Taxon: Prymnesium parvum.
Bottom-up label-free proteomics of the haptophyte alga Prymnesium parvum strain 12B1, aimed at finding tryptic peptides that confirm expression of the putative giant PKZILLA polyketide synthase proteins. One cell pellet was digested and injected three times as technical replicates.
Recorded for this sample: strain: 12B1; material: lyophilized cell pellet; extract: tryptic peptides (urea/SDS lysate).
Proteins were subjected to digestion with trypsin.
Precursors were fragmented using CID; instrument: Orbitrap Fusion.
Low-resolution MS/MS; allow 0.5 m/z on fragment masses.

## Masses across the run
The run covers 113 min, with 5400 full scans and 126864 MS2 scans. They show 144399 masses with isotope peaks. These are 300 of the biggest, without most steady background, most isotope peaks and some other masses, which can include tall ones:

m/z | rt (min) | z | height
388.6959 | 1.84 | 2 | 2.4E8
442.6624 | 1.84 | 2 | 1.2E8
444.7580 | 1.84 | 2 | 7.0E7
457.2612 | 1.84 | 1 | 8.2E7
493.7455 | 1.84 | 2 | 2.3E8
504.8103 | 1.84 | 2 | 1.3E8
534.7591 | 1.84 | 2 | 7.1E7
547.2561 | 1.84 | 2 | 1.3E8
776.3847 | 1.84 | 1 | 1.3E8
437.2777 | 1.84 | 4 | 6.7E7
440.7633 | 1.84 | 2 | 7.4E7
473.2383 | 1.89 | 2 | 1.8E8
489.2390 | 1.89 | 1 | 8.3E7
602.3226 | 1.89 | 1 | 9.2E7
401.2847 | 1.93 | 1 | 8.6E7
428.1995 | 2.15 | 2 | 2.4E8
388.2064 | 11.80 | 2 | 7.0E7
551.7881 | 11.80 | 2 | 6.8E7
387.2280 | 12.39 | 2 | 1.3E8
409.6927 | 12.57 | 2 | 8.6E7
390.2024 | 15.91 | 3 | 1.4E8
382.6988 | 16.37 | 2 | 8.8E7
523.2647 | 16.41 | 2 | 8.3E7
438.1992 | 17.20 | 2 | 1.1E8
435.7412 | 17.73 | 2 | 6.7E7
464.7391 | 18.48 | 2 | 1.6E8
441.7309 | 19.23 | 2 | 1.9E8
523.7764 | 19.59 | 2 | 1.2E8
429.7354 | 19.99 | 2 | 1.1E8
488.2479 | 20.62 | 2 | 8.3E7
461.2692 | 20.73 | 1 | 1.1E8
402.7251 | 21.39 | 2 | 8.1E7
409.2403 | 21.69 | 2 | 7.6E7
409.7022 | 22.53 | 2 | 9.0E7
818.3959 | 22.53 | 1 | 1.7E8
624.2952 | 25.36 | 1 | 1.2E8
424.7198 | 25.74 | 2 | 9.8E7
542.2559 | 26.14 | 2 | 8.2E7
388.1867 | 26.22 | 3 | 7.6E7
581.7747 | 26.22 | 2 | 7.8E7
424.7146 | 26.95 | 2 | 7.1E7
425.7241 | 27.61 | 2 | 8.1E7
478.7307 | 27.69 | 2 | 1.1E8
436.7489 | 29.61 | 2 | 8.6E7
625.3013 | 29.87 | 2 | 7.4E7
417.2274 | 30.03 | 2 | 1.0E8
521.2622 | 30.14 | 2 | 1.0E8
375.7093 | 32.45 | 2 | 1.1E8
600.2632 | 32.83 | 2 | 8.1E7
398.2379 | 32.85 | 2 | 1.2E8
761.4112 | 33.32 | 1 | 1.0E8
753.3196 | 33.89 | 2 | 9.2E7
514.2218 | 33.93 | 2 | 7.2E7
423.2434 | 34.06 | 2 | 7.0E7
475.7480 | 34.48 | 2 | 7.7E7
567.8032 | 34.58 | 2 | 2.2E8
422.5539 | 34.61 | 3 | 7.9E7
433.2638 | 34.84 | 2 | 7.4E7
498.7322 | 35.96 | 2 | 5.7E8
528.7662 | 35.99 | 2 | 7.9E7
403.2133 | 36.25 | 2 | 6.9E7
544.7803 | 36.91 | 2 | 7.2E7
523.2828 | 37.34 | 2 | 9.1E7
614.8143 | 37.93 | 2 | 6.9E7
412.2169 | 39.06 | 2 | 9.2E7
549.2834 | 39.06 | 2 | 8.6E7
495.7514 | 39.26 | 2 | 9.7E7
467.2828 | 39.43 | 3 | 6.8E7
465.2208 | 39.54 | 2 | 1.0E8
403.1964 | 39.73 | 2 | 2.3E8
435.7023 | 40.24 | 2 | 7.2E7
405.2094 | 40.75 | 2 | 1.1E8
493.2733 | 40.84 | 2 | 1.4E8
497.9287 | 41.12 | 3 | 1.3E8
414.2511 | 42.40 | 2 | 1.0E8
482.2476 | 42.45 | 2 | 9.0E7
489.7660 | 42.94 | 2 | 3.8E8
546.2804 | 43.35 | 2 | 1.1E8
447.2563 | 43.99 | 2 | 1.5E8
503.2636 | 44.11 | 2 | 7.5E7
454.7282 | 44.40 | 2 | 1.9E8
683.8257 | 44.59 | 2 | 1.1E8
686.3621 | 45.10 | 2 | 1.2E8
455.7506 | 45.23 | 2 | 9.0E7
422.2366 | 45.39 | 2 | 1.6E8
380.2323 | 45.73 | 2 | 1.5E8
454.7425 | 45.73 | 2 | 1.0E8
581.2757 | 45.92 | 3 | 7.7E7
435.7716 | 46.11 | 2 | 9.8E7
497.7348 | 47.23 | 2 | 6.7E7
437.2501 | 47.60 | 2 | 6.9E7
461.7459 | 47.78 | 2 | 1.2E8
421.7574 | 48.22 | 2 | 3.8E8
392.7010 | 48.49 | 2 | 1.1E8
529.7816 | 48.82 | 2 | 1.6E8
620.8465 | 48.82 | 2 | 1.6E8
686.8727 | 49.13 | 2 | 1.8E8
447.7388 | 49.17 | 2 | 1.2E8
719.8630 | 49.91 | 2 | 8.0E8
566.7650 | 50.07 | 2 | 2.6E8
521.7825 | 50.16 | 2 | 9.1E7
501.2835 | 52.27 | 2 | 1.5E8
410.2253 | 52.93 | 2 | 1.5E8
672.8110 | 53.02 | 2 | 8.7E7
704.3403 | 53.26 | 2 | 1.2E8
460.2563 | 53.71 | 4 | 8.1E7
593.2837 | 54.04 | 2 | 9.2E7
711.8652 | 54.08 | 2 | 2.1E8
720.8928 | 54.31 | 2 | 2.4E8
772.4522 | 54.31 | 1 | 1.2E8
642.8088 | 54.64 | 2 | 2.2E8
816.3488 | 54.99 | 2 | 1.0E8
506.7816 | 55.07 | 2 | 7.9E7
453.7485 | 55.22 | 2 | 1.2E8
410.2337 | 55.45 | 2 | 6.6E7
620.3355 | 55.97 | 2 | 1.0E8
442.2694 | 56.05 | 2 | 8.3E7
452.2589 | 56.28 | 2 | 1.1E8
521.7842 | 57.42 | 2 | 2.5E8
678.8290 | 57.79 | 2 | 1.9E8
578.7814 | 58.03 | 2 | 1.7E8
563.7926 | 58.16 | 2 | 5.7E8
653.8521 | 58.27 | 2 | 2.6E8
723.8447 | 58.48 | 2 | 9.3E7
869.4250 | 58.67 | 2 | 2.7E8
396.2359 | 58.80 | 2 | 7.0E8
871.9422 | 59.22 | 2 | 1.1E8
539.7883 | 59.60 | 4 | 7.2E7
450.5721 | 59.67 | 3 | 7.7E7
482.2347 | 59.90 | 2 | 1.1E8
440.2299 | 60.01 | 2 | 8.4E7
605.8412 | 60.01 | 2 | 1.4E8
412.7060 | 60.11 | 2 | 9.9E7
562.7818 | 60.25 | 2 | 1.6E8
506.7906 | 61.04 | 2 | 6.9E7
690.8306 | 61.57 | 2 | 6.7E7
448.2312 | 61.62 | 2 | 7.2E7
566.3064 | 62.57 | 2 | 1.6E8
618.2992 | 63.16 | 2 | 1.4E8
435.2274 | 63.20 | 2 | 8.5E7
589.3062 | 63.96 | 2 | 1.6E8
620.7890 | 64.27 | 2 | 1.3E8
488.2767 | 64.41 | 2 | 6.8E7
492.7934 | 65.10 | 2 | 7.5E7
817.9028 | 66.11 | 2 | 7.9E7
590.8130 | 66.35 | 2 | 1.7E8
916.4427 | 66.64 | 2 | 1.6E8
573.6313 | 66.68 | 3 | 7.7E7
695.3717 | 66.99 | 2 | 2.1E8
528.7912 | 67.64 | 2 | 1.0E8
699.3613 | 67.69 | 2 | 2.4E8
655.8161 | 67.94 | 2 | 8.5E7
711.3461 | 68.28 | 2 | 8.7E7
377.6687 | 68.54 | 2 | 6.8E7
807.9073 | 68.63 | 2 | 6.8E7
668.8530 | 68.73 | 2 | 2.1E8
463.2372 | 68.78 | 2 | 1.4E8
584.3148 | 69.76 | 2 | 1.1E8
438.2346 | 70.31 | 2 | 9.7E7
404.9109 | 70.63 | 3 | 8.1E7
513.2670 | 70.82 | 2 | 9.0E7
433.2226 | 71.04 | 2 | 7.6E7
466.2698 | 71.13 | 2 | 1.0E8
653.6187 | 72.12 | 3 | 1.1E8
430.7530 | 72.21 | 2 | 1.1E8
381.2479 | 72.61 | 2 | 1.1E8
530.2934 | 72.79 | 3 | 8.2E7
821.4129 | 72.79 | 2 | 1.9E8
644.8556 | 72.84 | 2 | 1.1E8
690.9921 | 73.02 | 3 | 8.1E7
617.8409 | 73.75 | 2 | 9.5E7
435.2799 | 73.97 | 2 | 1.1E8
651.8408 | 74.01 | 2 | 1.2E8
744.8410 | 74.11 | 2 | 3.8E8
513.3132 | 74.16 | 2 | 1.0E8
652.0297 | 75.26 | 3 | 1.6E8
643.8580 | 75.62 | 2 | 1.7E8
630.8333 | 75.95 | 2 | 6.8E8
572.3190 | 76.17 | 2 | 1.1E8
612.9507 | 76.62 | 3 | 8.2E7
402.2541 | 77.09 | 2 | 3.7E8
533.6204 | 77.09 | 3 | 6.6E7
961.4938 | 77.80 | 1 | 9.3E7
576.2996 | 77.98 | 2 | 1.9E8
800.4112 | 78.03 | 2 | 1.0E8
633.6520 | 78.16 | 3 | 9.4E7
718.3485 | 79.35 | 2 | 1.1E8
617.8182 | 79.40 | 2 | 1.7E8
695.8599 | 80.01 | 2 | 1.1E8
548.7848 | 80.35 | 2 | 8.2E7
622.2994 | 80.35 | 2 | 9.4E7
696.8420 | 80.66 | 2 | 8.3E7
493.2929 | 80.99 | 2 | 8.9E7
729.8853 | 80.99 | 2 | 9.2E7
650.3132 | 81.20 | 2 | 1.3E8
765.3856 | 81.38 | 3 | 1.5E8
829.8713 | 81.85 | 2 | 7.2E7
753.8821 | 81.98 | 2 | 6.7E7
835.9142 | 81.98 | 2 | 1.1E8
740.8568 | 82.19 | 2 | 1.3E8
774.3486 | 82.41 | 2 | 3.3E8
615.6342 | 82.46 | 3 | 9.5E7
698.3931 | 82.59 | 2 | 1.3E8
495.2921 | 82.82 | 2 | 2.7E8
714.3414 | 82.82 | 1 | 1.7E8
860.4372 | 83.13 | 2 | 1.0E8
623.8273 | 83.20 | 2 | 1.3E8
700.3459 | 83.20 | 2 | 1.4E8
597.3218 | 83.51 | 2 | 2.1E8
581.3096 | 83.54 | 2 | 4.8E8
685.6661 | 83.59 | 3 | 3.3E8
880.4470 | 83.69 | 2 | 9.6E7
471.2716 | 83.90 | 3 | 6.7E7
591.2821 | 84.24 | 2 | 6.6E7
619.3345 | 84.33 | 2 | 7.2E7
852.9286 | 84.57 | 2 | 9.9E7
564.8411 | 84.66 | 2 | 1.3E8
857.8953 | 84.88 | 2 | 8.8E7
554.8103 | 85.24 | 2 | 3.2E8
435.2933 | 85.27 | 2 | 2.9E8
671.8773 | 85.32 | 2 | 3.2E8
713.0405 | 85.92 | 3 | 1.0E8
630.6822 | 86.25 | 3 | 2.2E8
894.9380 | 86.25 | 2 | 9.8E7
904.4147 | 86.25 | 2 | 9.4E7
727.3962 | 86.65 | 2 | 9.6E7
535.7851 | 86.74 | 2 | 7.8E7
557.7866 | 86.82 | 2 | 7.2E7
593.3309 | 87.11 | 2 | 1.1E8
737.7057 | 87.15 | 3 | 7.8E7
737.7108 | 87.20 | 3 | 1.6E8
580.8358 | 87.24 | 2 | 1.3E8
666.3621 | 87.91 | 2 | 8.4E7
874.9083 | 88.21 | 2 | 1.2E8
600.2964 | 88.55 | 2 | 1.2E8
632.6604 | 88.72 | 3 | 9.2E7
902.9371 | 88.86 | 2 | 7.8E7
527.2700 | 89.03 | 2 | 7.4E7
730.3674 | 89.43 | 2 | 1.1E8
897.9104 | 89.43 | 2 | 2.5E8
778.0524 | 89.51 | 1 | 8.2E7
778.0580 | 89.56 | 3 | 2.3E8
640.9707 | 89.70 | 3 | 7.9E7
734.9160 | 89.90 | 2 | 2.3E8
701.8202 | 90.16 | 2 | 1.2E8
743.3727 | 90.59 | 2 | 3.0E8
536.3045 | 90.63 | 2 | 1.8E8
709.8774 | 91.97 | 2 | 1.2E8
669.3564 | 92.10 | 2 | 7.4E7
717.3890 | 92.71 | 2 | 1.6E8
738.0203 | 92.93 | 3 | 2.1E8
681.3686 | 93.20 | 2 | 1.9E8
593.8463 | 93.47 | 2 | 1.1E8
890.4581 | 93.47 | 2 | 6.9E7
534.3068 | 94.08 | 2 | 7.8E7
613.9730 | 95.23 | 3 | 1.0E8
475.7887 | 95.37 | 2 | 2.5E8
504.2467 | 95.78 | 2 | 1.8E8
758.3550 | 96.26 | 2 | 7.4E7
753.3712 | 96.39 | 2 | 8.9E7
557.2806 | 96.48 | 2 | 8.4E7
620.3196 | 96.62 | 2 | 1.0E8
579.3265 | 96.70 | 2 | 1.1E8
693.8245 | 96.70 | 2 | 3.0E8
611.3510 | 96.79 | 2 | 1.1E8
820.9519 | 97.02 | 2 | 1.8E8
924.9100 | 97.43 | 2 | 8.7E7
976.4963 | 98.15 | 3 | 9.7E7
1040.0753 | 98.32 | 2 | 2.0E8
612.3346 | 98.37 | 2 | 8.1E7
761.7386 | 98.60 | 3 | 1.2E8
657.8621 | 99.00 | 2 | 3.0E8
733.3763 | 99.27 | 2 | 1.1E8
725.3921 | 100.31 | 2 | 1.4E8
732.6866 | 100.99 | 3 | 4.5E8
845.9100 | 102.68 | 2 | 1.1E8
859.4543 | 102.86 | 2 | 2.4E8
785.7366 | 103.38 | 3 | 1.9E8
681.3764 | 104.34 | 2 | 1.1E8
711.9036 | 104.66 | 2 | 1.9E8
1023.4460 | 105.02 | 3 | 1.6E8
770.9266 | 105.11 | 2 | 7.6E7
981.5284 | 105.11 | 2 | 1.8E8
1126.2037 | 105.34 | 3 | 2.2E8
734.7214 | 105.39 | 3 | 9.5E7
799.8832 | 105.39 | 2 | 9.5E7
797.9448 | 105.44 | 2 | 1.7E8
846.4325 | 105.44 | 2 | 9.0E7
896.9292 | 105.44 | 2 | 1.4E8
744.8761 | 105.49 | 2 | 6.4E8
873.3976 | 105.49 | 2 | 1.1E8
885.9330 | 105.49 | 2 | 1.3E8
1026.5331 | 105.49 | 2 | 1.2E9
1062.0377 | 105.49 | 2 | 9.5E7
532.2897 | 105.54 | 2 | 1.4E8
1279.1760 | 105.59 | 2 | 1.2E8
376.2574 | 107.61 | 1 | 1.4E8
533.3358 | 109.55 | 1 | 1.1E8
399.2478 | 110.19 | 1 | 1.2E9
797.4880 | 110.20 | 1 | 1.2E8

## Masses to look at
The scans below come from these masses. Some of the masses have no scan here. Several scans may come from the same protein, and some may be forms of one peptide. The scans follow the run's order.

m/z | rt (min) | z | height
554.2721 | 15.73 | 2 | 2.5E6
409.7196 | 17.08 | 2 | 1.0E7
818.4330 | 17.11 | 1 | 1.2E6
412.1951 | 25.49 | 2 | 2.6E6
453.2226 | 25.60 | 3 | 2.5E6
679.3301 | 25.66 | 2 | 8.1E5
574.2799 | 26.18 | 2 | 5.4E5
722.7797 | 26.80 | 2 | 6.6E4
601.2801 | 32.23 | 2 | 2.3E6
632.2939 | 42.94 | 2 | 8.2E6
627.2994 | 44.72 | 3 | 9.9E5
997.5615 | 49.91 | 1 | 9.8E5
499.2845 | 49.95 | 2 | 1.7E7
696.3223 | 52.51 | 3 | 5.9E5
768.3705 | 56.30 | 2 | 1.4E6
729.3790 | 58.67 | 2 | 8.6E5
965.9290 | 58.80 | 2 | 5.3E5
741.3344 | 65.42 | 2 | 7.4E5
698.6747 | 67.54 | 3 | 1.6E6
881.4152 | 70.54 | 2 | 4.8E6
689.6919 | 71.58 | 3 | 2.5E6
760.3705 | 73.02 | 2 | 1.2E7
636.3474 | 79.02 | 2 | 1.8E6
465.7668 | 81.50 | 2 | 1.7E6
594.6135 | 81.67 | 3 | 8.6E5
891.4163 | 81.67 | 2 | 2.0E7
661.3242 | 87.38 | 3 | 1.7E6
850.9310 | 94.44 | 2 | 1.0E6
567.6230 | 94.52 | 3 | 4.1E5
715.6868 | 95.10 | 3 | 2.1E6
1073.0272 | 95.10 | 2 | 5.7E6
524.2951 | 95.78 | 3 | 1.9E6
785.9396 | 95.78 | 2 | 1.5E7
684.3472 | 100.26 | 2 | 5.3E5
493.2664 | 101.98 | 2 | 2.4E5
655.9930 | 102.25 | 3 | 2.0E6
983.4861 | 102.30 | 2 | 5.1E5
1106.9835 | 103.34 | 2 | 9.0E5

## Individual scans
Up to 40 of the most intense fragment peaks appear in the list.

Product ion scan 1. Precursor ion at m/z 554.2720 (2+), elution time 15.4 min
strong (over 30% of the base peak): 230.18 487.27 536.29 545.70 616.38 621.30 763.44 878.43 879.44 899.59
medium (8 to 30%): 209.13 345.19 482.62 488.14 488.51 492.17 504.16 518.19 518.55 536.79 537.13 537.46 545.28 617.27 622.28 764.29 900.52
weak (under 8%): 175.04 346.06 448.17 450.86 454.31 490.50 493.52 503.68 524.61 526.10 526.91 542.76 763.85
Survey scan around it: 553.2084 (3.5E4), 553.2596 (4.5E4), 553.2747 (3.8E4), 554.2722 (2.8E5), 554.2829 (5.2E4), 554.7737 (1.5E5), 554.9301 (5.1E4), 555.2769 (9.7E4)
Likeliest peptide: TKDFEPSQR
ID confidence: 0.99
From: Uncharacterized protein (AB1Y20_000749, A0AB34K9F6)
Peak identities:
y1 175.04
y4 487.27
y5 616.38
y6 763.44
y7 878.43
y8 2+ 503.68
b2 230.18
b3 345.19
b4 492.17
b5 621.30
precursor-H2O 2+ 545.70
y4 M+1 488.14
y5 M+1 617.27
b5 M+1 622.28
y7 M+1 879.44

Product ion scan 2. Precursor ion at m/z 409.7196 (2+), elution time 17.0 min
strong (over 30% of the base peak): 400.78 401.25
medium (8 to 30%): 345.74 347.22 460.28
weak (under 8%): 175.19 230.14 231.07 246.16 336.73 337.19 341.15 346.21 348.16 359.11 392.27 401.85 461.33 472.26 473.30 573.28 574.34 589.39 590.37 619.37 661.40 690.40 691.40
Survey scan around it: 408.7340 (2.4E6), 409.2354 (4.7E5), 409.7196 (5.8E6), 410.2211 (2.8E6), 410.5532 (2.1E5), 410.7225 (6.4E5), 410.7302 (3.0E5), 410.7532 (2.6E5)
Likeliest peptide: GATEITAR
ID confidence: 0.99
From: Uncharacterized protein (AB1Y20_000749, A0AB34K9F6)
Peak identities:
y1 175.19
y2 246.16
y3 347.22
y4 460.28
y5 589.39
y6 690.40
y6 2+ 345.74
b3 230.14
b4 359.11
b5 472.26
b6 573.28
b4-H2O 341.15
precursor-H2O 2+ 400.78
y4 M+1 461.33
b5 M+1 473.30
b6 M+1 574.34
y6 M+1 691.40

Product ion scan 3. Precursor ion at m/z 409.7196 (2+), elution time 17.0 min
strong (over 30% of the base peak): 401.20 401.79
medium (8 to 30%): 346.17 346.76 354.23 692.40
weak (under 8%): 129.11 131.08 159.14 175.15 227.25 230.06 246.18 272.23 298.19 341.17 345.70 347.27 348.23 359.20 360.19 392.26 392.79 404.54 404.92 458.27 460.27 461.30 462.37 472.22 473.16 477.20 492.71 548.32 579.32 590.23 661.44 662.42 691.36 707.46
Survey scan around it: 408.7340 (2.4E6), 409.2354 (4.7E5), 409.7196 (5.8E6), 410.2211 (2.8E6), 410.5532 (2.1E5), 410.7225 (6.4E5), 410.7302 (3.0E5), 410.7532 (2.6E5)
Same precursor as scan 2 and at about the same time. Recurring here: scan 2's b3, b4, b5, y1, y2, y3, y4 and y6 2+.
Likeliest peptide: GATEITAR
ID confidence: 0.99
From: Uncharacterized protein (AB1Y20_000749, A0AB34K9F6)
Peak identities:
y1 175.15
y2 246.18
y3 347.27
y4 460.27
y6 2+ 346.17
b2 129.11
b3 230.06
b4 359.20
b5 472.22
b4-H2O 341.17
precursor-H2O 2+ 401.20

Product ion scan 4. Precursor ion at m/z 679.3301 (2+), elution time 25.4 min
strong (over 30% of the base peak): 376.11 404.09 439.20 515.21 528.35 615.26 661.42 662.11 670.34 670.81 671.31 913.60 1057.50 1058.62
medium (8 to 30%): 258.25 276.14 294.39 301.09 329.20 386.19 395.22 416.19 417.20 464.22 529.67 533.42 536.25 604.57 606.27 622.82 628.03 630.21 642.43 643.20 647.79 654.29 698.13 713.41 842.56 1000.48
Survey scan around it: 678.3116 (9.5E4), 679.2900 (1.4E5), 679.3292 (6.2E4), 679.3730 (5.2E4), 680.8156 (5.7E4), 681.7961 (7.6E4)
Likeliest peptide: NWGSAEANPQKR
ID confidence: 0.99
From: YABBY protein C-terminal domain-containing protein (AB1Y20_002657, A0AB34J975)
Peak identities:
y4 528.35
y5 642.43
y6 713.41
y7 842.56
y8 913.60
y9 1000.48
y10 1057.50
y10 2+ 529.67
b2 301.09
a4 417.20
precursor-H2O 2+ 670.34

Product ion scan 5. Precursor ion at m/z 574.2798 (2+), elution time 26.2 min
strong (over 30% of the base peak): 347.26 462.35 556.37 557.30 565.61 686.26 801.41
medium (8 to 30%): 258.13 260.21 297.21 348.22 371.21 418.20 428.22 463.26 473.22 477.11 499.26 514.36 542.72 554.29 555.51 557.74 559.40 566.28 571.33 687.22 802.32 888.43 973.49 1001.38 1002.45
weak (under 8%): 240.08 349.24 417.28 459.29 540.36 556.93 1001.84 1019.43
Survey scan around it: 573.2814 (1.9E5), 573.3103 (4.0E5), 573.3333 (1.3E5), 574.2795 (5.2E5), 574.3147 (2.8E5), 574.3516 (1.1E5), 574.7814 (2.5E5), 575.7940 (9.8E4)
Likeliest peptide: RGEIDDDSLK
ID confidence: 0.99
From: Glutamine--fructose-6-phosphate aminotransferase [isomerizing] (AB1Y20_008661, A0AB34IR50)
Peak identities:
y2 260.21
y3 347.26
y4 462.35
b5 571.33
b6 686.26
b7 801.41
b8 888.43
b9 1001.38
y5-H2O 559.40
b5-NH3 554.29
a4 428.22
y9-H2O or a9 973.49
precursor-H2O 2+ 565.61
y4 M+1 463.26
b6 M+1 687.22
b7 M+1 802.32

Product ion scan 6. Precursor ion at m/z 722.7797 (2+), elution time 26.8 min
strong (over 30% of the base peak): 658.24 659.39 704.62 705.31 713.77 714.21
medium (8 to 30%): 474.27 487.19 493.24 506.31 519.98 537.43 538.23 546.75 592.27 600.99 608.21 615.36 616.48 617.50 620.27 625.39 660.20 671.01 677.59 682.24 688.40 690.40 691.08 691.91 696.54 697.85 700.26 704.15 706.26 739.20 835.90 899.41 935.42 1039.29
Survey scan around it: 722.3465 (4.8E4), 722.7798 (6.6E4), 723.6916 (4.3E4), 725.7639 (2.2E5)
Likeliest peptide: unidentified

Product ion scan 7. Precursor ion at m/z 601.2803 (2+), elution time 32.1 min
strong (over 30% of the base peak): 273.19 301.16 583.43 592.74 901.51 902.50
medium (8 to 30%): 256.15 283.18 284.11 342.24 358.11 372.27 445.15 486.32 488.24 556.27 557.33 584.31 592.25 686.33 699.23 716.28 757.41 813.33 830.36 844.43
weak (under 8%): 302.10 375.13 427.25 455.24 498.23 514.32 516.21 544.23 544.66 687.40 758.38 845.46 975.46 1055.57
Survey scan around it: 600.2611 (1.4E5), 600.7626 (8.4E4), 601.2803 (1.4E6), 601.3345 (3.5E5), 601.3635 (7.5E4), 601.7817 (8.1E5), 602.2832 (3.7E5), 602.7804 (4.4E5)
Compared with scan 4, this peptide measures about 156.10 Da lighter. Recurring here: scan 4's b2. Shifted by that mass: scan 4's y4 to 372.27 (y3 here), y5 to 486.32 (y4 here), y6 to 557.33 (y5 here), y7 to 686.33 (y6 here), y8 to 757.41 (y7 here).
Likeliest peptide: NWGSAEANPQK
ID confidence: 0.99
From: YABBY protein C-terminal domain-containing protein (AB1Y20_002657, A0AB34J975)
Peak identities:
y3 372.27
y4 486.32
y5 557.33
y6 686.33
y7 757.41
y8 844.43
y9 901.51
y10 2+ 544.23
b2 301.16
b3 358.11
b4 445.15
b5 516.21
b7 716.28
b8 830.36
b10 1055.57
b2-H2O 283.18
b2-NH3 284.11
b4-H2O 427.25
b5-H2O 498.23
b7-NH3 699.23
b8-NH3 813.33
a2 273.19
a5 488.24
precursor-H2O 2+ 592.25
y6 M+1 687.40
y7 M+1 758.38
y8 M+1 845.46
y9 M+1 902.50

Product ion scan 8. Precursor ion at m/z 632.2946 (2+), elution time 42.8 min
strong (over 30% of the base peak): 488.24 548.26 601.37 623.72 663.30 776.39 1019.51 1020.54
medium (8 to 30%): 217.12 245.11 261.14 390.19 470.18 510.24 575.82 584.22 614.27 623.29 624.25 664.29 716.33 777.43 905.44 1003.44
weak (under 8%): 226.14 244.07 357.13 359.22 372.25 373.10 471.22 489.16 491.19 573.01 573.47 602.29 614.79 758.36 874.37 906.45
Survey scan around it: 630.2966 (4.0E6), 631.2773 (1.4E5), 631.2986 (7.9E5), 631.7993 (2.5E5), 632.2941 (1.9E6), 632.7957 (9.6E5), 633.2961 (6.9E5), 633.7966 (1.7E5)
Likeliest peptide: LMNEIDGTENK
ID confidence: 0.99
From: phosphopyruvate hydratase (AB1Y20_018070, A0AB34JN10)
Peak identities:
y2 261.14
y3 390.19
y4 491.19
y5 548.26
y6 663.30
y7 776.39
y8 905.44
y9 1019.51
y9 2+ 510.24
y10 2+ 575.82
b2 245.11
b3 359.22
b4 488.24
b5 601.37
b6 716.33
b8 874.37
b9 1003.44
y2-NH3 244.07
y3-H2O 372.25
y7-H2O 758.36
b4-H2O 470.18
b5-NH3 584.22
a2 217.12
precursor-H2O 2+ 623.72
b4 M+1 489.16
b5 M+1 602.29
y6 M+1 664.29
y7 M+1 777.43
y8 M+1 906.45
y9 M+1 1020.54

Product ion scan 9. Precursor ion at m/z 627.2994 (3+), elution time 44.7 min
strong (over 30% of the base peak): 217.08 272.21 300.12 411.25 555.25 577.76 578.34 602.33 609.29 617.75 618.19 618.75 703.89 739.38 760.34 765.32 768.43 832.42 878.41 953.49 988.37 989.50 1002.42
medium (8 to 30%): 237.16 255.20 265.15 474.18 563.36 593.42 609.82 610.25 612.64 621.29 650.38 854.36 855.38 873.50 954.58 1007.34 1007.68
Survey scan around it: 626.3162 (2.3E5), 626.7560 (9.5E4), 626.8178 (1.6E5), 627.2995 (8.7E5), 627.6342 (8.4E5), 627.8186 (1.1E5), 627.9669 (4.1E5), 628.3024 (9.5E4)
Likeliest peptide: TDKETANIELDEDMKK
ID confidence: 0.99
From: YABBY protein C-terminal domain-containing protein (AB1Y20_002657, A0AB34J975)
Peak identities:
y5 650.38
y6 765.32
y7 878.41
y8 1007.34
y10 2+ 618.19
y12 2+ 703.89
y13 2+ 768.43
y14 2+ 832.42
y14 3+ 555.25
b2 217.08
b4 474.18
b7 760.34
b8 873.50
b9 1002.42
precursor-H2O 3+ 621.29

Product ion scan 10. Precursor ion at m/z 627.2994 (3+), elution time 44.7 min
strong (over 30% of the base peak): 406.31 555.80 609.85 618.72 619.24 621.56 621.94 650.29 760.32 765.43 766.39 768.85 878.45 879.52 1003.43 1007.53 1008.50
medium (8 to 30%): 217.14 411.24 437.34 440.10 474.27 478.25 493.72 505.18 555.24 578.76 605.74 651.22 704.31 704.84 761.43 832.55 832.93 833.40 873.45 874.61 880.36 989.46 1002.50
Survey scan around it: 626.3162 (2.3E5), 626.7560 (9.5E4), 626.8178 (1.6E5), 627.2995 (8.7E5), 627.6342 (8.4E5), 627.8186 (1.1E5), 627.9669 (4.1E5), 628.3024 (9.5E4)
Same precursor as scan 9 and at about the same time. Shared peaks include scan 9's b9, y5, y6, y7, y8, y12 2+, y13 2+ and y14 2+.
Likeliest peptide: TDKETANIELDEDMKK
ID confidence: 0.99
From: YABBY protein C-terminal domain-containing protein (AB1Y20_002657, A0AB34J975)
Peak identities:
y3 406.31
y5 650.29
y6 765.43
y7 878.45
y8 1007.53
y12 2+ 704.31
y13 2+ 768.85
y14 2+ 832.55
b2 217.14
b4 474.27
b7 760.32
b8 873.45
b8 2+ 437.34
b9 1002.50
b15 3+ 578.76
y8-H2O 989.46
precursor-H2O 3+ 621.56
b7 M+1 761.43
b8 M+1 874.61
y7 M+1 879.52

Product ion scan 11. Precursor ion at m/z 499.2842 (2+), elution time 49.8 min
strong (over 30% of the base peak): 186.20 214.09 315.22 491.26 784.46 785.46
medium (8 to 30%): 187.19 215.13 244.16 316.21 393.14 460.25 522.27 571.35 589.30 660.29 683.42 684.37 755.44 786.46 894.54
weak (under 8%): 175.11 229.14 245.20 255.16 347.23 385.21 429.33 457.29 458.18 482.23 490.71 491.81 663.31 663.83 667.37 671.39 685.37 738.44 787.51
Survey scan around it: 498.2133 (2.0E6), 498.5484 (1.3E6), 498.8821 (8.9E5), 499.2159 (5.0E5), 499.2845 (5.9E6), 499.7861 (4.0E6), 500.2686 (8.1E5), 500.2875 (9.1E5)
Likeliest peptide: NVNELIAPK
ID confidence: 0.98
From: phosphopyruvate hydratase (AB1Y20_018070, A0AB34JN10)
Peak identities:
y2 244.16
y3 315.22
y7 784.46
b2 214.09
b4 457.29
b6 683.42
a2 186.20
precursor-NH3 2+ 491.26

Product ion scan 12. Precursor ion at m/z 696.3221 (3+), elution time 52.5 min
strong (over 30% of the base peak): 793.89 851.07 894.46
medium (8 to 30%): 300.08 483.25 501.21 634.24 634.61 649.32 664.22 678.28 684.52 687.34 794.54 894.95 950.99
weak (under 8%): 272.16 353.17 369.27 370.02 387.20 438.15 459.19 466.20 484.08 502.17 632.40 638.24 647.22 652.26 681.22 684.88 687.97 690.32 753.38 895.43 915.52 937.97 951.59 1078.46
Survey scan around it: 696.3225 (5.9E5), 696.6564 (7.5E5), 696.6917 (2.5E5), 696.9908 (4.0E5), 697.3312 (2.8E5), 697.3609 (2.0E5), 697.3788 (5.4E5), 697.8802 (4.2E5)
Likeliest peptide: DALSNPGASGNEADQLDEKR
ID confidence: 0.90
From: Uncharacterized protein (AB1Y20_005558, A0AB34J546)
Peak identities:
y12 2+ 681.22
y15 2+ 793.89
y16 2+ 851.07
y17 2+ 894.46
y18 2+ 950.99
y18 3+ 634.24
b3 300.08
b4 387.20
b5 501.21
b4-H2O 369.27
b5-H2O 483.25
a3 272.16
b5-H2O M+1 484.08
b5 M+1 502.17

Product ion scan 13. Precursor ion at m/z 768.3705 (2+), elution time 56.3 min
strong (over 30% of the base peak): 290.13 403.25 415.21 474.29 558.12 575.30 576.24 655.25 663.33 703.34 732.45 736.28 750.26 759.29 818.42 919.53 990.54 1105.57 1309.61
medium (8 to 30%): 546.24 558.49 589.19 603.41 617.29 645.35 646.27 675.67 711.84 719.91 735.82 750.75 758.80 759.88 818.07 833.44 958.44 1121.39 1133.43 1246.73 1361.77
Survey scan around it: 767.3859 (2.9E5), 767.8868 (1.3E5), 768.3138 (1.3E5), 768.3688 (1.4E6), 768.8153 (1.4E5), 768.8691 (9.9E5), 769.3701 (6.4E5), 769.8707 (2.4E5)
Likeliest peptide: LIGM[Oxidation]DATDQTAIDR
ID confidence: 0.99
From: phosphopyruvate hydratase (AB1Y20_018070, A0AB34JN10)
Peak identities:
y2 290.13
y3 403.25
y4 474.29
y5 575.30
y6 703.34
y7 818.42
y8 919.53
y9 990.54
y10 1105.57
y12 1309.61
y12 2+ 655.25
y13 2+ 711.84
b5 546.24
b6 617.29
b8 833.44
b11 1133.43
b12 1246.73
b13 1361.77
y12-H2O 2+ 646.27
precursor-H2O 2+ 759.29

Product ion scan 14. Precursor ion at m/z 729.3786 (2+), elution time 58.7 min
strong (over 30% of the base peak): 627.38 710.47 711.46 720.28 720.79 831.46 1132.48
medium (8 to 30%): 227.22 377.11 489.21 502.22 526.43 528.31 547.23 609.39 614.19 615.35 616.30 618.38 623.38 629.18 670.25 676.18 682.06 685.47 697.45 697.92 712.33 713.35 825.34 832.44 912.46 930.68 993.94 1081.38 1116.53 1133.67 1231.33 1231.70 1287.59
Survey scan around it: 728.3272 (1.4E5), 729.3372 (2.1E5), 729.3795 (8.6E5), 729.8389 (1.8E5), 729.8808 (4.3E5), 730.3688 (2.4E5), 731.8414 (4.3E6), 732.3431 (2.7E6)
Likeliest peptide: ILVSDVTPGSQADR
ID confidence: 0.90
From: peptidylprolyl isomerase (AB1Y20_008243, A0AB34ITM6)
Peak identities:
y4 489.21
y8 831.46
y11 1132.48
y12 1231.70
b2 227.22
b5 528.31
b6 627.38
b8 825.34
y6-H2O 615.35
y9-H2O 912.46
b6-H2O 609.39
b7-H2O 710.47
y6-NH3 or y12 2+ 616.30
precursor-H2O 2+ 720.28
y8 M+1 832.44
y11 M+1 1133.67

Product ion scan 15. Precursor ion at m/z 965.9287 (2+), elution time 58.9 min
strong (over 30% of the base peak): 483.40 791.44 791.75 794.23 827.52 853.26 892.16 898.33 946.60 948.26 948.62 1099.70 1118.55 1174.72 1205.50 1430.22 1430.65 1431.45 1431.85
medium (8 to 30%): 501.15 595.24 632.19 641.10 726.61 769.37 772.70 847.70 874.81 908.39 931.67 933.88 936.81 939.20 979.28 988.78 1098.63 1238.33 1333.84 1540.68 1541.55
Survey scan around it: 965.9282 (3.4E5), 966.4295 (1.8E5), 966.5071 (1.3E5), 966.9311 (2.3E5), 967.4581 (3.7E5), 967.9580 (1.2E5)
Likeliest peptide: DALSNPGASGNEADQLDEK
ID confidence: 0.90
From: Uncharacterized protein (AB1Y20_005558, A0AB34J546)
Peak identities:
y5 632.19
y10 1118.55
y11 1205.50
y13 1333.84
y14 1430.65
y15 2+ 772.70
y18 2+ 908.39
b5 501.15
b8 726.61
b16 1540.68

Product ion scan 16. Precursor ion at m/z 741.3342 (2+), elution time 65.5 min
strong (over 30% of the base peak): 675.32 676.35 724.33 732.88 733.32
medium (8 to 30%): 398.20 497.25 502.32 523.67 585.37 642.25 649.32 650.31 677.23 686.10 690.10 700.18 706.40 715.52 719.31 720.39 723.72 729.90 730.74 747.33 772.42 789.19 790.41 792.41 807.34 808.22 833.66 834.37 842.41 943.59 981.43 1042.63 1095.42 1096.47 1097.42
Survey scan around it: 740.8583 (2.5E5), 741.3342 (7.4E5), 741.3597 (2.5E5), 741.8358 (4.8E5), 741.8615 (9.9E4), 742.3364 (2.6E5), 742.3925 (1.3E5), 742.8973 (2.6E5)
Likeliest peptide: TGEVDFSAPGNTMR
ID confidence: 0.90
From: Uncharacterized protein (AB1Y20_005558, A0AB34J546)
Peak identities:
y6 675.32
y10 1095.42
b5 502.32
b6 649.32
b8 807.34
precursor-NH3 2+ 733.32

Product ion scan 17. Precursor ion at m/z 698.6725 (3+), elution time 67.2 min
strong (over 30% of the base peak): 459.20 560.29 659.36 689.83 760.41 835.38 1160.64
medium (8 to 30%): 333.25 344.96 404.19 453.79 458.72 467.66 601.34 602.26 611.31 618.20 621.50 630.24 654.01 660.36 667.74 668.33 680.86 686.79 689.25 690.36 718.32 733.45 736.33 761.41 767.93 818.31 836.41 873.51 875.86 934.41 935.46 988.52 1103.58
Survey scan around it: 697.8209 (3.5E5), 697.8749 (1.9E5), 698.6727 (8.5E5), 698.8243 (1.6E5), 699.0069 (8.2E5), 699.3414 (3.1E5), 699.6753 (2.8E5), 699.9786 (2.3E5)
Likeliest peptide: FGKDC[Carbamidomethyl]QVVGDDLTVTNPTK
ID confidence: 0.99
From: phosphopyruvate hydratase (AB1Y20_018070, A0AB34JN10)
Peak identities:
y4 459.20
y5 560.29
y6 659.36
y7 760.41
y8 873.51
y9 988.52
y10 1103.58
y11 1160.64
y12 2+ 630.24
b3 333.25
b6 736.33
b7 835.38
b8 934.41
b8 2+ 467.66
b11 2+ 611.31
b12 2+ 667.74
b14 2+ 767.93
b16 2+ 875.86
y12-H2O 2+ 621.50
b6-H2O or b13 2+ 718.32
b7-NH3 or b15 2+ 818.31
y6 M+1 660.36
y7 M+1 761.41
b7 M+1 836.41
b8 M+1 935.46

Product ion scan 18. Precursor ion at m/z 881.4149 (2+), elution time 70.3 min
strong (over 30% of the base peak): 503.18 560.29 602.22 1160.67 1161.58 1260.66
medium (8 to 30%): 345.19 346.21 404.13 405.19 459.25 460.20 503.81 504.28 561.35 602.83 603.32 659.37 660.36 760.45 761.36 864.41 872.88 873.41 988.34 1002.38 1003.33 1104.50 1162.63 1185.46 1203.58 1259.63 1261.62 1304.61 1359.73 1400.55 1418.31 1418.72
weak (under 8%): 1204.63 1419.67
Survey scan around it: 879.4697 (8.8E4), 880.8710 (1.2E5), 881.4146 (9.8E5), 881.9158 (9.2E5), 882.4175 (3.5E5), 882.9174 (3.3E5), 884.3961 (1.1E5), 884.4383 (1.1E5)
Relative to scan 17, the neutral mass is about 332.18 Da lighter. Shared peaks include that scan's y4, y5, y7, y8 and y11. Shifted by that mass: scan 17's b6 to 404.13 (b3 here), b7 to 503.18 (b4 here), b8 to 602.22 (b5 here).
Likeliest peptide: DC[Carbamidomethyl]QVVGDDLTVTNPTK
ID confidence: 0.99
From: phosphopyruvate hydratase (AB1Y20_018070, A0AB34JN10)
Peak identities:
y3 345.19
y4 459.25
y5 560.29
y7 760.45
y8 873.41
y11 1160.67
y12 1259.63
b3 404.13
b4 503.18
b5 602.22
b9 1002.38
b11-NH3 1185.46
b13-NH3 1400.55
y6 or b6 659.37
y4 M+1 460.20
y5 M+1 561.35
y7 M+1 761.36

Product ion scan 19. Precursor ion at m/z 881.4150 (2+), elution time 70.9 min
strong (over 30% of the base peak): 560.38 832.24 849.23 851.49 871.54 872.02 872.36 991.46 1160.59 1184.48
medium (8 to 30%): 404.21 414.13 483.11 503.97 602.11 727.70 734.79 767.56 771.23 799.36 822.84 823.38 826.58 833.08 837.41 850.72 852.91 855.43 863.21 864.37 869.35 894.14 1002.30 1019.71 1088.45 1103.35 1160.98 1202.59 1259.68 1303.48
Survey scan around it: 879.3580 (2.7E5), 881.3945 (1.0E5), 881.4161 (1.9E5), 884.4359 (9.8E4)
Same precursor as scan 18. The peaks in common include scan 18's b3, b9, y5, y11 and y12.
Likeliest peptide: DC[Carbamidomethyl]QVVGDDLTVTNPTK
ID confidence: 0.90
From: phosphopyruvate hydratase (AB1Y20_018070, A0AB34JN10)
Peak identities:
y5 560.38
y11 1160.59
y12 1259.68
b3 404.21
b9 1002.30
b10 1103.35
b11 1202.59
b12 1303.48
b11-H2O 1184.48
precursor-H2O 2+ 872.36

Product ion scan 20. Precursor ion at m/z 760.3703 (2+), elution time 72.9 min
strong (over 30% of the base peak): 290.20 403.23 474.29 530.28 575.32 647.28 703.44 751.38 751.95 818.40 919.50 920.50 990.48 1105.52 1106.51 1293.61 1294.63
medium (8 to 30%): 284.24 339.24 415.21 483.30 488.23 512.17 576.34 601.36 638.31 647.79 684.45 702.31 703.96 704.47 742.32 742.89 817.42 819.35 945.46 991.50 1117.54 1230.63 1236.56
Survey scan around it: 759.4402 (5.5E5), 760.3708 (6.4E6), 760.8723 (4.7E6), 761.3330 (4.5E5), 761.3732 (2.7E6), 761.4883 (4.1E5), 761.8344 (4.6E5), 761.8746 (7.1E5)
Against scan 13, the neutral mass is about 16.00 Da lighter. Shared peaks include that scan's y3, y4, y5, y6, y7, y8, y9 and y10. Shifted by that mass: that scan's b5 to 530.28, b6 to 601.36, b8 to 817.42, b11 to 1117.54, b12 to 1230.63.
Likeliest peptide: LIGMDATDQTAIDR
ID confidence: 0.99
From: phosphopyruvate hydratase (AB1Y20_018070, A0AB34JN10)
Peak identities:
y2 290.20
y3 403.23
y4 474.29
y5 575.32
y6 703.44
y7 818.40
y8 919.50
y9 990.48
y10 1105.52
y11 1236.56
y12 1293.61
y12 2+ 647.28
y13 2+ 703.96
b3 284.24
b4 415.21
b5 530.28
b6 601.36
b7 702.31
b8 817.42
b9 945.46
b11 1117.54
b12 1230.63
y12-H2O 2+ 638.31
b5-H2O 512.17
b7-H2O 684.45
precursor-H2O 2+ 751.38
y5 M+1 576.34
y7 M+1 819.35
y8 M+1 920.50
y9 M+1 991.50
y10 M+1 1106.51
y12 M+1 1294.63

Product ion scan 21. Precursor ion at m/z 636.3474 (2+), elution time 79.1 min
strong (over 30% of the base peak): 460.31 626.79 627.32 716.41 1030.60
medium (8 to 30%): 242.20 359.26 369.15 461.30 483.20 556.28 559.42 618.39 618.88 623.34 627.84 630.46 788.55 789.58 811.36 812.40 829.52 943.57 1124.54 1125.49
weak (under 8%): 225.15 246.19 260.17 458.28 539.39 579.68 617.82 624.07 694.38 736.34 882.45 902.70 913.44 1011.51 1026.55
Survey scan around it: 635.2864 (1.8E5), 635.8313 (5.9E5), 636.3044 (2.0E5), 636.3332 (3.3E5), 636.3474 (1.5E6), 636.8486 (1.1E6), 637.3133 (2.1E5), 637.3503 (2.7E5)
Likeliest peptide: LQSNIEEVLAR
ID confidence: 0.99
From: Glutamine--fructose-6-phosphate aminotransferase [isomerizing] (AB1Y20_008661, A0AB34IR50)
Peak identities:
y2 246.19
y3 359.26
y4 458.28
y6 716.41
y7 829.52
y8 943.57
y9 1030.60
b2 242.20
b5 556.28
b8 913.44
b9 1026.55
b2-NH3 225.15
b5-NH3 539.39
precursor-H2O 2+ 627.32

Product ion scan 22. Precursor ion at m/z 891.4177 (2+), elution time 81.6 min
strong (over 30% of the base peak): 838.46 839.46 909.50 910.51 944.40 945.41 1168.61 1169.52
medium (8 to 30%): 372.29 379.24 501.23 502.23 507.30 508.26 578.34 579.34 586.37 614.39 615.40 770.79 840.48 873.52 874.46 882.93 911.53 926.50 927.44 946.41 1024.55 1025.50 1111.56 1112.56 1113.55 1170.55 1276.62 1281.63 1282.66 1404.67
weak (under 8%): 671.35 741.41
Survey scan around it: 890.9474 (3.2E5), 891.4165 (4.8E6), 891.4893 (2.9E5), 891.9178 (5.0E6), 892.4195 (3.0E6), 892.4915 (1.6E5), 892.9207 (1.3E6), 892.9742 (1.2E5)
Likeliest peptide: IEEELGSDAPYAGAGFR
ID confidence: 0.99
From: phosphopyruvate hydratase (AB1Y20_018070, A0AB34JN10)
Peak identities:
y3 379.24
y5 507.30
y6 578.34
y7 741.41
y8 838.46
y9 909.50
y10 1024.55
y11 1111.56
y12 1168.61
y13 1281.63
b3 372.29
b4 501.23
b5 614.39
b6 671.35
b8 873.52
b9 944.40
b9-H2O 926.50
a5 586.37
b5 M+1 615.40
b9-H2O M+1 927.44

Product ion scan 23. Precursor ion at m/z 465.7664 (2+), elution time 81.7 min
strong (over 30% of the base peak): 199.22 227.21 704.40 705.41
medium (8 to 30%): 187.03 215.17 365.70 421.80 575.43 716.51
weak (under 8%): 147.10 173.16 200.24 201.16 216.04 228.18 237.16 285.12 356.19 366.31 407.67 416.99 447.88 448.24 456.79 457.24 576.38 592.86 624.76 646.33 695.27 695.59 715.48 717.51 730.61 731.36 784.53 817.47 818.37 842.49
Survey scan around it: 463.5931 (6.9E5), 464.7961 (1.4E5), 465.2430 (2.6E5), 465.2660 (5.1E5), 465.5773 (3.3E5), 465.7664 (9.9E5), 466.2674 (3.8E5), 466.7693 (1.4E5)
Likeliest peptide: IIEWLEK
ID confidence: 0.90
From: Uncharacterized protein (AB1Y20_005558, A0AB34J546)
Peak identities:
y1 147.10
y4 575.43
y5 704.40
y6 817.47
b2 227.21
b3 356.19
b6 784.53
a2 199.22
precursor-H2O 2+ 456.79
y5 M+1 705.41
y6 M+1 818.37

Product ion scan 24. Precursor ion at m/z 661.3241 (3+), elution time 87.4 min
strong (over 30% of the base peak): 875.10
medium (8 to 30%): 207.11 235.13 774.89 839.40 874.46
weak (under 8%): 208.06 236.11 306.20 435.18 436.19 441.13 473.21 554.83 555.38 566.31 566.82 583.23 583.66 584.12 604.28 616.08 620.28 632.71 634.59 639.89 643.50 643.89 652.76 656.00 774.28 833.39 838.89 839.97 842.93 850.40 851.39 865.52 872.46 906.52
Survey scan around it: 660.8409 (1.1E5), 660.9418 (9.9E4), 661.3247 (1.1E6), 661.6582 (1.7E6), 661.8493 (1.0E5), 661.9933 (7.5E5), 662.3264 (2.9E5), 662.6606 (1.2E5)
Likeliest peptide: SFAEGM[Oxidation]LVGTEVYHNLAK
ID confidence: 0.90
From: phosphopyruvate hydratase (AB1Y20_018070, A0AB34JN10)
Peak identities:
y11 2+ 616.08
y14 2+ 774.89
y15 2+ 839.40
y17 3+ 632.71
b2 235.13
b3 306.20
b4 435.18
a2 207.11

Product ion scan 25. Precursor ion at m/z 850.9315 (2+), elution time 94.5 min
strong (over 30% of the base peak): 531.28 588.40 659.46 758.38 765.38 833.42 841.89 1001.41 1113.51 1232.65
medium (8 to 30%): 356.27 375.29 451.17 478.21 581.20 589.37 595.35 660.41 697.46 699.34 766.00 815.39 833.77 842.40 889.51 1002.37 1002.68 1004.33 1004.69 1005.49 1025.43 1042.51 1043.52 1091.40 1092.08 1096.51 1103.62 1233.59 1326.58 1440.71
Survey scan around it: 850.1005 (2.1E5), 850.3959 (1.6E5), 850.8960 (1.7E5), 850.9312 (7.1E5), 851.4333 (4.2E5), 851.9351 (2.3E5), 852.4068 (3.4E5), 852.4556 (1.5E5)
Likeliest peptide: GNPTVEVDMVAGGVLSR
ID confidence: 0.99
From: phosphopyruvate hydratase (AB1Y20_018070, A0AB34JN10)
Peak identities:
y3 375.29
y5 531.28
y6 588.40
y7 659.46
y8 758.38
y9 889.51
y10 1004.69
y11 1103.62
y12 1232.65
y15 2+ 765.38
b7 697.46
b10 1042.51
b11 1113.51
b14 1326.58
b5-H2O 451.17
b6-NH3 581.20
b10-NH3 1025.43
b11-NH3 1096.51
precursor-H2O 2+ 841.89
y6 M+1 589.37
y7 M+1 660.41
y12 M+1 1233.59

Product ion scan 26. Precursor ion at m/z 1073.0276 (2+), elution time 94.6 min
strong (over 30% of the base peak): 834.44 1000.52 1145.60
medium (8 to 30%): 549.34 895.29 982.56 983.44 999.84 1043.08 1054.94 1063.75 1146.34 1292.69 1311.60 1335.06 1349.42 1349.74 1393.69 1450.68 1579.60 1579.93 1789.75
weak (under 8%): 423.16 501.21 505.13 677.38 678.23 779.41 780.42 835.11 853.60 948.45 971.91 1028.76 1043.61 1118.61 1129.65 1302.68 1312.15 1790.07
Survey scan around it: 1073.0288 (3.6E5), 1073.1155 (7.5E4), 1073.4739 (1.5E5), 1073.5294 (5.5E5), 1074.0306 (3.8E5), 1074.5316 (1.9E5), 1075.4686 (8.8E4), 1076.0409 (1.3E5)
Likeliest peptide: ALGNPLETGFPTISNDQSGAR
ID confidence: 0.90
From: Uncharacterized protein (AB1Y20_000749, A0AB34K9F6)
Peak identities:
y8 834.44
y11 1145.60
y12 1292.69
y13 1349.42
y14 1450.68
y15 1579.60
y17 1789.75
y17 2+ 895.29
b9 853.60
b10 1000.52
b13 1311.60
y5-NH3 501.21
y19-H2O 2+ 971.91
y20-H2O 2+ 1028.76
b6-NH3 549.34
b7-H2O 677.38
b7-NH3 678.23
b8-NH3 779.41
b10-H2O 982.56
precursor-H2O 2+ 1063.75
b10-H2O M+1 983.44

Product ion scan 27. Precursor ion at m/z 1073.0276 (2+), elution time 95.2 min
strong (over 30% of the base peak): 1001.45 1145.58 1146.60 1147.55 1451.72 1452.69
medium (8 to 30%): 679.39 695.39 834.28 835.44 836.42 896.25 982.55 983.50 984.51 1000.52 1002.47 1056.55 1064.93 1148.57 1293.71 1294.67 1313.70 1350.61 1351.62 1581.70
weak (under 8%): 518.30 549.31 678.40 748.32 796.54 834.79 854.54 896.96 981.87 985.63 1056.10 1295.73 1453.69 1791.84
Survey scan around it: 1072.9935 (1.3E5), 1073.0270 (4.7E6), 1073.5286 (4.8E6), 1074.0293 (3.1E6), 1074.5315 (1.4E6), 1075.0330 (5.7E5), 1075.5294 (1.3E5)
Same precursor as scan 26. The peaks in common include scan 26's b10, y8 and y11.
Likeliest peptide: ALGNPLETGFPTISNDQSGAR
ID confidence: 0.90
From: Uncharacterized protein (AB1Y20_000749, A0AB34K9F6)
Peak identities:
y5 518.30
y8 834.28
y11 1145.58
b7 695.39
b8 796.54
b10 1000.52
b6-NH3 549.31
b7-NH3 678.40
b10-H2O 982.55
b10-NH3 983.50
b13-H2O 1293.71
precursor-NH3 2+ 1064.93

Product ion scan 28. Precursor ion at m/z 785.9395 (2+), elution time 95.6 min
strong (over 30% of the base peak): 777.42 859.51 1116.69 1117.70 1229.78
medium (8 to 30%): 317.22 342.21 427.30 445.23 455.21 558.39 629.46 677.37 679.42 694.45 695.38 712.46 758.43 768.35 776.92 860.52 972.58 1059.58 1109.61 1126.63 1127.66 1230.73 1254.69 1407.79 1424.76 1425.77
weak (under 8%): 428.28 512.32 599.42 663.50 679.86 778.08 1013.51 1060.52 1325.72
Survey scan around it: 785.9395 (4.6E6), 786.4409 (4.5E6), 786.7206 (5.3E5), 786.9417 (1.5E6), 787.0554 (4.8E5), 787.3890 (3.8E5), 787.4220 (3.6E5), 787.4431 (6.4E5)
Likeliest peptide: VNQIGSITEAIQAVK
ID confidence: 0.99
From: phosphopyruvate hydratase (AB1Y20_018070, A0AB34JN10)
Peak identities:
y3 317.22
y4 445.23
y5 558.39
y6 629.46
y7 758.43
y8 859.51
y9 972.58
y10 1059.58
y11 1116.69
y12 1229.78
y13 2+ 679.42
b3 342.21
b4 455.21
b5 512.32
b6 599.42
b7 712.46
b10 1013.51
b11 1126.63
b12 1254.69
b13 1325.72
b14 1424.76
b7-H2O 694.45
b7-NH3 695.38
b11-NH3 1109.61
b14-NH3 1407.79
a4 or y4-H2O 427.30
precursor-H2O 2+ 777.42
y8 M+1 860.52
y10 M+1 1060.52
y11 M+1 1117.70
b11 M+1 1127.66
y12 M+1 1230.73
b14 M+1 1425.77

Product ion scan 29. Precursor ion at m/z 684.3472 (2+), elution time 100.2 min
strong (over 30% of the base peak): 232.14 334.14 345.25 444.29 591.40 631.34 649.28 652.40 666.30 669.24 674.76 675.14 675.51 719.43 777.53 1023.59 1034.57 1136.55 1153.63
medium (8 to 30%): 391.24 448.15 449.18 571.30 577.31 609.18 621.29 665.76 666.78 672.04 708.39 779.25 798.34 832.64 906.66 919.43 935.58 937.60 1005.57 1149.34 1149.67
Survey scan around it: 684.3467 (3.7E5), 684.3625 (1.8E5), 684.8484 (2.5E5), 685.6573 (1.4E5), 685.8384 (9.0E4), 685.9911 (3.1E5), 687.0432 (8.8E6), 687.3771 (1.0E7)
Likeliest peptide: FADDSIQFVLGR
ID confidence: 0.99
From: peptidylprolyl isomerase (AB1Y20_008243, A0AB34ITM6)
Peak identities:
y2 232.14
y3 345.25
y4 444.29
y5 591.40
y6 719.43
y7 832.64
y8 919.43
y9 1034.57
y10 1149.67
b3 334.14
b4 449.18
b6 649.28
b9 1023.59
b10 1136.55
b9-H2O 1005.57
a6 621.29
precursor-H2O 2+ 675.14

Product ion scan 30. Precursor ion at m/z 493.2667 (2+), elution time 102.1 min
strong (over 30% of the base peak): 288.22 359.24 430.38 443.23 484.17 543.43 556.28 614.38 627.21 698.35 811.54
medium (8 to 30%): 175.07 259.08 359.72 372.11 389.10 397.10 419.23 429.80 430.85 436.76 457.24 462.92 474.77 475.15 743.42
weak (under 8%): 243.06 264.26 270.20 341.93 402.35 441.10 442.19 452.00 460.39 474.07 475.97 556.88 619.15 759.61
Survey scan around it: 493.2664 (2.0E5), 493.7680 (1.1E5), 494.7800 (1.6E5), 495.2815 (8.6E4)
Likeliest peptide: [Acetyl]-AEEALAALR
ID confidence: 0.99
From: Uncharacterized protein (AB1Y20_016594, A0AB34IAJ3)
Peak identities:
y1 175.07
y2 288.22
y3 359.24
y4 430.38
y5 543.43
y6 614.38
y7 743.42
y8 2+ 436.76
b2 243.06
b3 372.11
b4 443.23
b5 556.28
b6 627.21
b7 698.35
b8 811.54
y2-H2O 270.20
precursor-H2O 2+ 484.17

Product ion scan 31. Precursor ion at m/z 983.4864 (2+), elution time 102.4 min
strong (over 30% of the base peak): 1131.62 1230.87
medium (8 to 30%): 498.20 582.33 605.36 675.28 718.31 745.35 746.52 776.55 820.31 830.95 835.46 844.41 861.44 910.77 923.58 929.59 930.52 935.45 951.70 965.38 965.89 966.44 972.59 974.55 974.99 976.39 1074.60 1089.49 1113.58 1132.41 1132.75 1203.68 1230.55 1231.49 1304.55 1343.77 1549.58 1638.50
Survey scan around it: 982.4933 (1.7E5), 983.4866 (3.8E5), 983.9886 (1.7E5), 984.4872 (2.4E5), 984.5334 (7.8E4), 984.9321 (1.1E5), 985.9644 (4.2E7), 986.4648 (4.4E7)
Likeliest peptide: SFAEGMLVGTEVYHNLAK
ID confidence: 0.99
From: phosphopyruvate hydratase (AB1Y20_018070, A0AB34JN10)
Peak identities:
y5 582.33
y6 745.35
y7 844.41
y9 1074.60
y10 1131.62
y11 1230.87
y12 1343.77
y15 2+ 830.95
b8 835.46
y10-H2O 1113.58
b6-H2O 605.36
b7-H2O 718.31
b12-H2O 1203.68
precursor-H2O 2+ 974.55

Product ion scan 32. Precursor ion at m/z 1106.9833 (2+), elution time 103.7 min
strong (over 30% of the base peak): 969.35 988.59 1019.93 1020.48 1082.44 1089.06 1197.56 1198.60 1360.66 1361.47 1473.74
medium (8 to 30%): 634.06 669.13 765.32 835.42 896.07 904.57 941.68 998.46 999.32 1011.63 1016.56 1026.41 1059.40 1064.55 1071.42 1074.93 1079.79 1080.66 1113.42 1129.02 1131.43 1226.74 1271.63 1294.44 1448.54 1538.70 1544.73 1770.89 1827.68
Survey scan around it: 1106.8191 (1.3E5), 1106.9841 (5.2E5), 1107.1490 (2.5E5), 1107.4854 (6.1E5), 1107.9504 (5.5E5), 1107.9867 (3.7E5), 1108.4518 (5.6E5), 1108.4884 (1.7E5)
Likeliest peptide: SSPNGPEALYDLGM[Oxidation]WDTESK
ID confidence: 0.99
From: phosphopyruvate hydratase (AB1Y20_018070, A0AB34JN10)
Peak identities:
y6 765.32
y8 969.35
y9 1082.44
y10 1197.56
y11 1360.66
y12 1473.74
y13 1544.73
y15 1770.89
y16 1827.68
y18 2+ 1019.93
b7 669.13
b10 1016.56
b11 1131.43
b14 1448.54
y9-H2O 1064.55
b9-H2O 835.42
b10-H2O 998.46
b10-NH3 999.32
b11-H2O 1113.42
b12-H2O 1226.74
y10 M+1 1198.60
y11 M+1 1361.47

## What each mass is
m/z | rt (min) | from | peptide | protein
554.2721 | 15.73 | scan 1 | TKDFEPSQR | Uncharacterized protein (A0AB34K9F6)
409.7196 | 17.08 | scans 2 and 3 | GATEITAR | Uncharacterized protein (A0AB34K9F6)
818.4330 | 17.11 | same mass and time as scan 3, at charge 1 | GATEITAR | Uncharacterized protein (A0AB34K9F6)
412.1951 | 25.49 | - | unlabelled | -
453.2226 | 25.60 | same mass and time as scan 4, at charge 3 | NWGSAEANPQKR | YABBY protein C-terminal domain-containing protein (A0AB34J975)
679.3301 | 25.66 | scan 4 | NWGSAEANPQKR | YABBY protein C-terminal domain-containing protein (A0AB34J975)
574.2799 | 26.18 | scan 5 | RGEIDDDSLK | Glutamine--fructose-6-phosphate aminotransferase [isomerizing] (A0AB34IR50)
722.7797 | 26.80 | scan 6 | unlabelled | -
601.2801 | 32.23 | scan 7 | NWGSAEANPQK | YABBY protein C-terminal domain-containing protein (A0AB34J975)
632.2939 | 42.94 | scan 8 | LMNEIDGTENK | phosphopyruvate hydratase (A0AB34JN10)
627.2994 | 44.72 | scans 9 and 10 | TDKETANIELDEDMKK | YABBY protein C-terminal domain-containing protein (A0AB34J975)
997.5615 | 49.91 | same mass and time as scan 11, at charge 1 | NVNELIAPK | phosphopyruvate hydratase (A0AB34JN10)
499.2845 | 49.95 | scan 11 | NVNELIAPK | phosphopyruvate hydratase (A0AB34JN10)
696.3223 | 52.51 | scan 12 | DALSNPGASGNEADQLDEKR | Uncharacterized protein (A0AB34J546)
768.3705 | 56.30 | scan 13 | LIGM[Oxidation]DATDQTAIDR | phosphopyruvate hydratase (A0AB34JN10)
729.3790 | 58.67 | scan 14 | ILVSDVTPGSQADR | peptidylprolyl isomerase (A0AB34ITM6)
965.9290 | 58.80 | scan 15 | DALSNPGASGNEADQLDEK | Uncharacterized protein (A0AB34J546)
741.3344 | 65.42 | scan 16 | TGEVDFSAPGNTMR | Uncharacterized protein (A0AB34J546)
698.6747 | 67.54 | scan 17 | FGKDC[Carbamidomethyl]QVVGDDLTVTNPTK | phosphopyruvate hydratase (A0AB34JN10)
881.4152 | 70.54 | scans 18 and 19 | DC[Carbamidomethyl]QVVGDDLTVTNPTK | phosphopyruvate hydratase (A0AB34JN10)
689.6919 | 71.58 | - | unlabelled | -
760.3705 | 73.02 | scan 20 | LIGMDATDQTAIDR | phosphopyruvate hydratase (A0AB34JN10)
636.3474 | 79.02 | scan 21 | LQSNIEEVLAR | Glutamine--fructose-6-phosphate aminotransferase [isomerizing] (A0AB34IR50)
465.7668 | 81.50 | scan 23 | IIEWLEK | Uncharacterized protein (A0AB34J546)
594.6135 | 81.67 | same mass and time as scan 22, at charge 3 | IEEELGSDAPYAGAGFR | phosphopyruvate hydratase (A0AB34JN10)
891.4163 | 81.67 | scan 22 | IEEELGSDAPYAGAGFR | phosphopyruvate hydratase (A0AB34JN10)
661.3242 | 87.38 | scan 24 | SFAEGM[Oxidation]LVGTEVYHNLAK | phosphopyruvate hydratase (A0AB34JN10)
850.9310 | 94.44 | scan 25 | GNPTVEVDMVAGGVLSR | phosphopyruvate hydratase (A0AB34JN10)
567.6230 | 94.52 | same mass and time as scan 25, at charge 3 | GNPTVEVDMVAGGVLSR | phosphopyruvate hydratase (A0AB34JN10)
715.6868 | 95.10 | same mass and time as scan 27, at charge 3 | ALGNPLETGFPTISNDQSGAR | Uncharacterized protein (A0AB34K9F6)
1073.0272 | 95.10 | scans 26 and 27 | ALGNPLETGFPTISNDQSGAR | Uncharacterized protein (A0AB34K9F6)
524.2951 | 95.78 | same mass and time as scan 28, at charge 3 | VNQIGSITEAIQAVK | phosphopyruvate hydratase (A0AB34JN10)
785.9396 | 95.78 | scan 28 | VNQIGSITEAIQAVK | phosphopyruvate hydratase (A0AB34JN10)
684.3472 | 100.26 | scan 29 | FADDSIQFVLGR | peptidylprolyl isomerase (A0AB34ITM6)
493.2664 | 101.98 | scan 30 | [Acetyl]-AEEALAALR | Uncharacterized protein (A0AB34IAJ3)
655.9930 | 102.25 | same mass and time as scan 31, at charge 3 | SFAEGMLVGTEVYHNLAK | phosphopyruvate hydratase (A0AB34JN10)
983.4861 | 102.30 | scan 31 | SFAEGMLVGTEVYHNLAK | phosphopyruvate hydratase (A0AB34JN10)
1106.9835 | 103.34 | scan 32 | SSPNGPEALYDLGM[Oxidation]WDTESK | phosphopyruvate hydratase (A0AB34JN10)

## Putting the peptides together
- Scans 1, 2, 3, 26 and 27: 3 peptides of Uncharacterized protein (AB1Y20_000749, A0AB34K9F6). These scans cover residues 108-128, 133-140 and 146-154 of its 183 residues.
- Scans 4, 7, 9 and 10: 3 peptides of YABBY protein C-terminal domain-containing protein (AB1Y20_002657, A0AB34J975). These scans cover residues 299-310 and 352-367 of its 379 residues.
- Scans 5 and 21: 2 peptides of Glutamine--fructose-6-phosphate aminotransferase [isomerizing] (AB1Y20_008661, A0AB34IR50). These scans cover residues 452-461 and 560-570 of its 638 residues.
- Scans 8, 11, 13, 17, 18, 19, 20, 22, 24, 25, 28, 31 and 32: 10 peptides of phosphopyruvate hydratase (AB1Y20_018070, A0AB34JN10). These scans cover residues 90-106, 141-174, 248-265, 325-344, 386-404, 421-435 and 490-506 of its 512 residues.
- Scans 12, 15, 16 and 23: 4 peptides of Uncharacterized protein (AB1Y20_005558, A0AB34J546). These scans cover residues 25-38, 97-116 and 121-127 of its 134 residues.
- Scans 14 and 29: 2 peptides of peptidylprolyl isomerase (AB1Y20_008243, A0AB34ITM6). These scans cover residues 148-161 and 288-299 of its 363 residues.